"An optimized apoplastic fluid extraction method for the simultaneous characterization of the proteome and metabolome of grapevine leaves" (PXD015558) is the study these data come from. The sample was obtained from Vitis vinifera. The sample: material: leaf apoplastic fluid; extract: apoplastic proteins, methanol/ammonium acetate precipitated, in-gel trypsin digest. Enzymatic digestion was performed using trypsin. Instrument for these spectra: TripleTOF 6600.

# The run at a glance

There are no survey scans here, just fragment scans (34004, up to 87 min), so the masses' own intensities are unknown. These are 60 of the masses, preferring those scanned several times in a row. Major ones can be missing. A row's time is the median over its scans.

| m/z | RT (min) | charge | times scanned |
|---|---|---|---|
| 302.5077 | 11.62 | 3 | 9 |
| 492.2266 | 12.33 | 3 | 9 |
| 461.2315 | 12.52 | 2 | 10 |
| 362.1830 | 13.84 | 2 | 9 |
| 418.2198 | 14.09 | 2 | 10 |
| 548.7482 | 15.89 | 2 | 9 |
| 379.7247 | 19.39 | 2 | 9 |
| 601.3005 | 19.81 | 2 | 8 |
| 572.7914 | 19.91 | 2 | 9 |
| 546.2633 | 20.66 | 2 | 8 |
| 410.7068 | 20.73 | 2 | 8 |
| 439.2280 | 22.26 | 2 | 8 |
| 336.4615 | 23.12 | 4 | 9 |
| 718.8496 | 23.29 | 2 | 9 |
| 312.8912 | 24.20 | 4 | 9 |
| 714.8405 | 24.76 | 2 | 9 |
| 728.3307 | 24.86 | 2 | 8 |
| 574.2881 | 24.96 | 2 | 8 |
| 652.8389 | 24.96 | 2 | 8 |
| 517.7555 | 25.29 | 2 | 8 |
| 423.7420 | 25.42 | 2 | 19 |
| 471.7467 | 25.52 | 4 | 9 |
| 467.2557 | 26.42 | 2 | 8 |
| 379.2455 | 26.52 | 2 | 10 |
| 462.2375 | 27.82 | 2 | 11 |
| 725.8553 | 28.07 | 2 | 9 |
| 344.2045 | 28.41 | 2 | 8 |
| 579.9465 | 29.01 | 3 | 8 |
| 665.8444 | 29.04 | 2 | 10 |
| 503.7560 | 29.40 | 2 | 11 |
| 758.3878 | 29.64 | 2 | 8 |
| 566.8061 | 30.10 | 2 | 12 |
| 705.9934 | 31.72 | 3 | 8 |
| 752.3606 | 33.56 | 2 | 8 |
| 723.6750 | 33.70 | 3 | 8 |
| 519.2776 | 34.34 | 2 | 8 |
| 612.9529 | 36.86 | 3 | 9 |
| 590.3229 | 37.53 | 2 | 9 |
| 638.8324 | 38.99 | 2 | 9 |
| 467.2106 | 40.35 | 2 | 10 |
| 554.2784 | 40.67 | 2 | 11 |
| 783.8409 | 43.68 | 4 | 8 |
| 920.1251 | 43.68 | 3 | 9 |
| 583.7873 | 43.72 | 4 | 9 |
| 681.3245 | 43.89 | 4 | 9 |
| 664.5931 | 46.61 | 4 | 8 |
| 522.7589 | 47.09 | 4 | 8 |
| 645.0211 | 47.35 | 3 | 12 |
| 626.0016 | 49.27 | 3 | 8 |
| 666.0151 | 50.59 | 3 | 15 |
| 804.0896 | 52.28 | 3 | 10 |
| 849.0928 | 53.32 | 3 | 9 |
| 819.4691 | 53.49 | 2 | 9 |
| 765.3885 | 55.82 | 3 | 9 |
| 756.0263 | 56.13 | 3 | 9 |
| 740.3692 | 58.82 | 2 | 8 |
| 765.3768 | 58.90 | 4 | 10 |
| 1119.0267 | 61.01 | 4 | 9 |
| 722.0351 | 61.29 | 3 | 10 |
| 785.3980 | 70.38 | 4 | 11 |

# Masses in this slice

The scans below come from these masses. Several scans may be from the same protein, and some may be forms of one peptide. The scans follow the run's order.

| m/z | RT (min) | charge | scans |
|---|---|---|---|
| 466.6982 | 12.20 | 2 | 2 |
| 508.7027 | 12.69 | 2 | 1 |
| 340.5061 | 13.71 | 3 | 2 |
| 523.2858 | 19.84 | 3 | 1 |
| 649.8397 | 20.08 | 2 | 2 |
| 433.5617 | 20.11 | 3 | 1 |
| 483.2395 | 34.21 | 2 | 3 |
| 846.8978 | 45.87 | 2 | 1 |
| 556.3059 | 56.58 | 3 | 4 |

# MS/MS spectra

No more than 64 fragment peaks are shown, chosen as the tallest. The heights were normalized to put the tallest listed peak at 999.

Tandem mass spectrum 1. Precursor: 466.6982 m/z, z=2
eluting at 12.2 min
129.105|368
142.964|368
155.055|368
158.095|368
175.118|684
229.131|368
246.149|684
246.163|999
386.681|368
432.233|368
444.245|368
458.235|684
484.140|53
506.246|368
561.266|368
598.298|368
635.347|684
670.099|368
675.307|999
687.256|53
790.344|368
Proposed peptides: {"C(cam)PNEADAR": "very high"}
Matched peaks: 175.118 (y1); 246.163 (y2); 432.233 (y4); 561.266 (y5); 675.307 (y6); 386.681 (y7 2+); 687.256 (b6); 158.095 (y1-NH3); 229.131 (y2-NH3); 484.140 (b4-NH3)

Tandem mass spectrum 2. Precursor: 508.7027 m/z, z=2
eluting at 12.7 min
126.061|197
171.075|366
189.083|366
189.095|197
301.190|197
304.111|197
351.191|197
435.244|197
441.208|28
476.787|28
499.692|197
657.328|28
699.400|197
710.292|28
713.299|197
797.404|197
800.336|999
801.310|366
Proposed peptides: {"SESENC(cam)YK": "low"}
Matched peaks: 713.299 (y5); 800.336 (y6); 304.111 (b3); 189.083 (a2); 499.692 (precursor-H2O 2+)

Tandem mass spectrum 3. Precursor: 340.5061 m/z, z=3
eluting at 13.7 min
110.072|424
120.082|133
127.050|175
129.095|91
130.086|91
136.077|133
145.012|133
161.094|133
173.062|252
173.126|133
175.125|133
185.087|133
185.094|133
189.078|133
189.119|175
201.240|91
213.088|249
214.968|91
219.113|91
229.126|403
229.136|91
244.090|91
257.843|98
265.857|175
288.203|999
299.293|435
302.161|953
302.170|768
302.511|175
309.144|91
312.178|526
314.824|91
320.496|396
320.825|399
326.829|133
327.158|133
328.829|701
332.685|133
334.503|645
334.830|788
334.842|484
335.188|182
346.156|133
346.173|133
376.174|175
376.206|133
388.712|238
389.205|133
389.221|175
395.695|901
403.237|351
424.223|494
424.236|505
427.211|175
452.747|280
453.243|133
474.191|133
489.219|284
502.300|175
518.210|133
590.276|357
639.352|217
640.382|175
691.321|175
Proposed peptides: {"DGAHHVDLR": "very high"}
Matched peaks: 175.125 (y1); 288.203 (y2); 403.237 (y3); 502.300 (y4); 639.352 (y5); 388.712 (y6 2+); 424.236 (y7 2+); 452.747 (y8 2+); 302.161 (y8 3+); 173.062 (b2); 244.090 (b3); 518.210 (b5); 309.144 (b6 2+); 334.503 (precursor-H2O 3+); 334.830 (precursor-NH3 3+); 489.219 (int. HHVD); 110.072 (imm(H)); 334.842 (precursor-H2O 3+ M+1); 389.221 (y6 2+ M+1); 453.243 (y8 2+ M+1)

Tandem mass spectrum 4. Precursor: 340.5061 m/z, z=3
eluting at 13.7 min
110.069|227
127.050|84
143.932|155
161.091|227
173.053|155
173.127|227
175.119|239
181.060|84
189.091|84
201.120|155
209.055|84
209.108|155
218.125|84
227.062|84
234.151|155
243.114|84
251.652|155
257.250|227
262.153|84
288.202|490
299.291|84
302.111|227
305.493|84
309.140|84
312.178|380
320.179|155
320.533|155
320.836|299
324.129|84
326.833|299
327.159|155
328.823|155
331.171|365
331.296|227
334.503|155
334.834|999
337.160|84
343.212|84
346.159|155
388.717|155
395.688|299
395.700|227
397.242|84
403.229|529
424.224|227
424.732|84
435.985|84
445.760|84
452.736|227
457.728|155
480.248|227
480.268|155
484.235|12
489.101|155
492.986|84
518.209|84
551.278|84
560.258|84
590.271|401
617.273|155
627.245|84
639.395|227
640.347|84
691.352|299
The same precursor as scan 3 and at about the same time. Shared peaks include that scan's b5, b6 2+, y1, y2, y3, y6 2+, y7 2+ and y8 2+.
Proposed peptides: {"DGAHHVDLR": "very high"}
Matched peaks: 175.119 (y1); 288.202 (y2); 403.229 (y3); 251.652 (y4 2+); 320.179 (y5 2+); 388.717 (y6 2+); 424.224 (y7 2+); 452.736 (y8 2+); 173.053 (b2); 518.209 (b5); 617.273 (b6); 309.140 (b6 2+); 334.503 (precursor-H2O 3+); 334.834 (precursor-NH3 3+); 346.159 (int. AHH); 110.069 (imm(H)); 424.732 (y7 2+ M+1)

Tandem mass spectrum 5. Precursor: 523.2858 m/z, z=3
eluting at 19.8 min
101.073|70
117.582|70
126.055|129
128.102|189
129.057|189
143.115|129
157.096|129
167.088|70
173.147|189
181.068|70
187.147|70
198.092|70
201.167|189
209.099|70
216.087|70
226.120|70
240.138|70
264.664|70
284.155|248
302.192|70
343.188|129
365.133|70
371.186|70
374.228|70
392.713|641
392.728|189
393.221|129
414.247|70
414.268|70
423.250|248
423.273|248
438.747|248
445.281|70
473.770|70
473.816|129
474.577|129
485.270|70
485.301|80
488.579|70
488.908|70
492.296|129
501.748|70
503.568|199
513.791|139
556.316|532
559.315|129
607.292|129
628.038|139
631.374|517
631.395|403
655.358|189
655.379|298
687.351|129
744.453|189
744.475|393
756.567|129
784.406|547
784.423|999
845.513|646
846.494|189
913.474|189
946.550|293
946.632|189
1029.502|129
Proposed peptides: {"IRSQAVEPQNAGLGK": "high"}
Matched peaks: 374.228 (y4); 445.281 (y5); 559.315 (y6); 687.351 (y7); 913.474 (y9); 485.270 (b4); 556.316 (b5); 655.379 (b6); 784.423 (b7); 392.713 (b7 2+); 101.073 (imm(Q)); 393.221 (b7 2+ M+1)

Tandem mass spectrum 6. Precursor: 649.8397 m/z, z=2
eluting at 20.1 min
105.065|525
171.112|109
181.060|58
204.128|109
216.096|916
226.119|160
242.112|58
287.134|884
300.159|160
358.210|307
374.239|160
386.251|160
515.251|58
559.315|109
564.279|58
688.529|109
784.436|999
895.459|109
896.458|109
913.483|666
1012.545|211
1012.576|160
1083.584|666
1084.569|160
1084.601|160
Relative to scan 5, this peptide measures about 269.17 Da lighter. Shared peaks include that scan's y6 and y9. Shifted by that mass: scan 5's b4 to 216.096 (b2 here), b7 to 515.251 (b5 here).
Proposed peptides: {"SQAVEPQNAGLGK": "very high"}
Matched peaks: 204.128 (y2); 374.239 (y4); 559.315 (y6); 784.436 (y8); 913.483 (y9); 1012.545 (y10); 1083.584 (y11); 216.096 (b2); 287.134 (b3); 515.251 (b5); 895.459 (y9-H2O); 896.458 (y9-NH3); 171.112 (int. AV); 226.119 (int. PQ); 300.159 (int. AVE); 1084.569 (y11 M+1); 1084.601 (y11 M+1)

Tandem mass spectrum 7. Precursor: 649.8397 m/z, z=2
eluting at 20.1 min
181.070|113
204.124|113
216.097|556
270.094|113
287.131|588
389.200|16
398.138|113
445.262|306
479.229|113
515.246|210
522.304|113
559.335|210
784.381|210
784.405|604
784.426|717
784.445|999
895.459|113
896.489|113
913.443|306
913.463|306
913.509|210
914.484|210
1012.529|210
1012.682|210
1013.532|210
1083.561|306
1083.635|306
Same precursor as scan 6 and at about the same time. The peaks in common include scan 6's b2, b3, b5, y2, y8, y9, y10 and y11.
Proposed peptides: {"SQAVEPQNAGLGK": "very high"}
Matched peaks: 204.124 (y2); 445.262 (y5); 784.426 (y8); 913.463 (y9); 1012.529 (y10); 1083.561 (y11); 216.097 (b2); 287.131 (b3); 515.246 (b5); 895.459 (y9-H2O); 1013.532 (y10 M+1)

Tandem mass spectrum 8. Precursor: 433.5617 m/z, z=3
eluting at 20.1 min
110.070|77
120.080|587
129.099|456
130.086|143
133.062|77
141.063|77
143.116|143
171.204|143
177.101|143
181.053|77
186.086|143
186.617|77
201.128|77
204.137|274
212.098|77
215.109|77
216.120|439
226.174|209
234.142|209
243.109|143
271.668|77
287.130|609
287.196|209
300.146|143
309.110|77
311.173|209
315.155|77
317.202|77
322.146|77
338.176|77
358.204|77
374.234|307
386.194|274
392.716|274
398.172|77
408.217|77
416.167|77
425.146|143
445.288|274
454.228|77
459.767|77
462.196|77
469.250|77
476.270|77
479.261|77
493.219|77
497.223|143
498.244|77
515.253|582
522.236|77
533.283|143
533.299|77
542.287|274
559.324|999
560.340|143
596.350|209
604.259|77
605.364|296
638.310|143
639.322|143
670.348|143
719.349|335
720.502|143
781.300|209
Same neutral mass as scan 6, in a different charge state and at about the same time. Recurring here: that scan's b3, b5, y4 and y6.
Proposed peptides: {"SQAVEPQNAGLGK": "very high"}
Matched peaks: 204.137 (y2); 374.234 (y4); 445.288 (y5); 559.324 (y6); 392.716 (y8 2+); 542.287 (y11 2+); 287.130 (b3); 386.194 (b4); 515.253 (b5); 129.099 (y1-H2O); 130.086 (y1-NH3); 670.348 (y7-NH3); 498.244 (y10-NH3 2+); 533.283 (y11-H2O 2+); 497.223 (b5-H2O); 358.204 (a4); 243.109 (int. NAG); 454.228 (int. VEPQ)

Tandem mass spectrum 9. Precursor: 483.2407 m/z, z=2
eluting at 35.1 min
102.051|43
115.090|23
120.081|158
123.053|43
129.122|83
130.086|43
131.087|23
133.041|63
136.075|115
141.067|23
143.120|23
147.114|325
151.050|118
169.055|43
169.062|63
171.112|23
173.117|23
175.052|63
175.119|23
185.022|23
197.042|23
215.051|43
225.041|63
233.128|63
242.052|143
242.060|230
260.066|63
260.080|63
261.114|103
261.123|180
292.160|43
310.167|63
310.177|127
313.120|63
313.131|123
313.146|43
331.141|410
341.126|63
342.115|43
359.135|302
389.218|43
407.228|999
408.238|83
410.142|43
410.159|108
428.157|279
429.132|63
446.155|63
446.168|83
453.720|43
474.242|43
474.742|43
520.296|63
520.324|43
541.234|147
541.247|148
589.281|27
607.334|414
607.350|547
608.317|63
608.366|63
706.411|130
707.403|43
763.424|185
Proposed peptides: unassigned

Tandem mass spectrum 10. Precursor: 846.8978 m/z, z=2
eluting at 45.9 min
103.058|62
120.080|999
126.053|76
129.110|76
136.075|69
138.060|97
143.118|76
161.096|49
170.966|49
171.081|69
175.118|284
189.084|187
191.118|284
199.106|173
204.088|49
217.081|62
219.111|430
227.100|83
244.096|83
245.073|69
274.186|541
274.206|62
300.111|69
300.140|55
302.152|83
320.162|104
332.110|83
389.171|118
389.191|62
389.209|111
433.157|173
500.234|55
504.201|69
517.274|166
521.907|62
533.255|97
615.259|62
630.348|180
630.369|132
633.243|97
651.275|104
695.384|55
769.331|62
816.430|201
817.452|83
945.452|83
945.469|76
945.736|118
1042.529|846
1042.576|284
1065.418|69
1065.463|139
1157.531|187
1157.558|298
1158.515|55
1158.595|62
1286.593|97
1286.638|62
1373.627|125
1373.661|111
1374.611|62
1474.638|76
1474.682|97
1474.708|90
Proposed peptides: {"FATSEDPEWLQDVR": "very high"}
Matched peaks: 175.118 (y1); 274.186 (y2); 389.209 (y3); 517.274 (y4); 630.348 (y5); 816.430 (y6); 945.469 (y7); 1042.529 (y8); 1157.558 (y9); 1286.593 (y10); 1373.627 (y11); 1474.682 (y12); 219.111 (b2); 320.162 (b3); 651.275 (b6); 500.234 (y4-NH3); 302.152 (b3-H2O); 389.191 (b4-H2O); 633.243 (b6-H2O); 1158.515 (b10-H2O); 191.118 (a2); 189.084 (int. TS); 199.106 (int. PE-CO); 217.081 (int. SE); 227.100 (int. PE); 244.096 (int. QD); 245.073 (int. ED); 332.110 (int. SED); 389.171 (int. ATSE); 433.157 (int. TSED); 120.080 (imm(F)); 129.110 (imm(R)); 1374.611 (y11 M+1)

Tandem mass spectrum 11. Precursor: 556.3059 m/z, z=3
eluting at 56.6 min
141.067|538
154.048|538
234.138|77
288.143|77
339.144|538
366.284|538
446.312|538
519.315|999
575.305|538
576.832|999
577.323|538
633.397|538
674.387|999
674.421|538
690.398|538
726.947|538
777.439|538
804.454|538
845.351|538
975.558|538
Proposed peptides: {"ESANIDHLLVELVSK": "very high"}
Matched peaks: 234.138 (y2); 446.312 (y4); 674.421 (y6); 519.315 (y9 2+); 576.832 (y10 2+); 633.397 (y11 2+); 690.398 (y12 2+); 577.323 (y10 2+ M+1)

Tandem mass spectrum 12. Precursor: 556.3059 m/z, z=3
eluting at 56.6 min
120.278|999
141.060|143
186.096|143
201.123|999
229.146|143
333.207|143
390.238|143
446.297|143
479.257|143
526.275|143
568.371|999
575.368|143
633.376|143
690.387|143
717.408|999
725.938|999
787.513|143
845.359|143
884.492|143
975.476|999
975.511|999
Proposed peptides: {"ESANIDHLLVELVSK": "very high"}
Matched peaks: 333.207 (y3); 446.297 (y4); 787.513 (y7); 633.376 (y11 2+); 690.387 (y12 2+); 725.938 (y13 2+); 717.408 (b13 2+); 975.476 (b9-H2O); 479.257 (int. IDHL)

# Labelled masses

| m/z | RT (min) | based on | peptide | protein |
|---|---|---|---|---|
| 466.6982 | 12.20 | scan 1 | C(cam)PNEADAR | Gnk2-homologous domain-containing protein (A5AID0) |
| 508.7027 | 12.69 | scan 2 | SESENC(cam)YK (uncertain) | Lysosomal Pro-X carboxypeptidase (A0ABY9CET7), if the peptide is right |
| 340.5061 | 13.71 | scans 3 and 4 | DGAHHVDLR | Lysosomal Pro-X carboxypeptidase (A0ABY9CET7) |
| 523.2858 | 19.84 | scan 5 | IRSQAVEPQNAGLGK | Gnk2-homologous domain-containing protein (A5AID0) |
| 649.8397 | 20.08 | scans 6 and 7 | SQAVEPQNAGLGK | Gnk2-homologous domain-containing protein (A5AID0) |
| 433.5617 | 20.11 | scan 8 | SQAVEPQNAGLGK | Gnk2-homologous domain-containing protein (A5AID0) |
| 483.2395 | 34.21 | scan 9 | not assigned | - |
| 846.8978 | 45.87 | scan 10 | FATSEDPEWLQDVR | Lysosomal Pro-X carboxypeptidase (A0ABY9CET7) |
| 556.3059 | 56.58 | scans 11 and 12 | ESANIDHLLVELVSK | Gnk2-homologous domain-containing protein (A5AID0) |

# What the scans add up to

- Scans 1, 5, 6, 7, 8, 11 and 12: 4 peptides of Gnk2-homologous domain-containing protein (VITISV_020515, A5AID0). These scans cover residues 46-60, 108-115 and 165-179 of its 399 residues.
- Scans 3, 4 and 10: 2 peptides of Lysosomal Pro-X carboxypeptidase (VitviT2T_012487, A0ABY9CET7). These scans cover residues 462-484 of its 507 residues. Scan 2 may belong here too.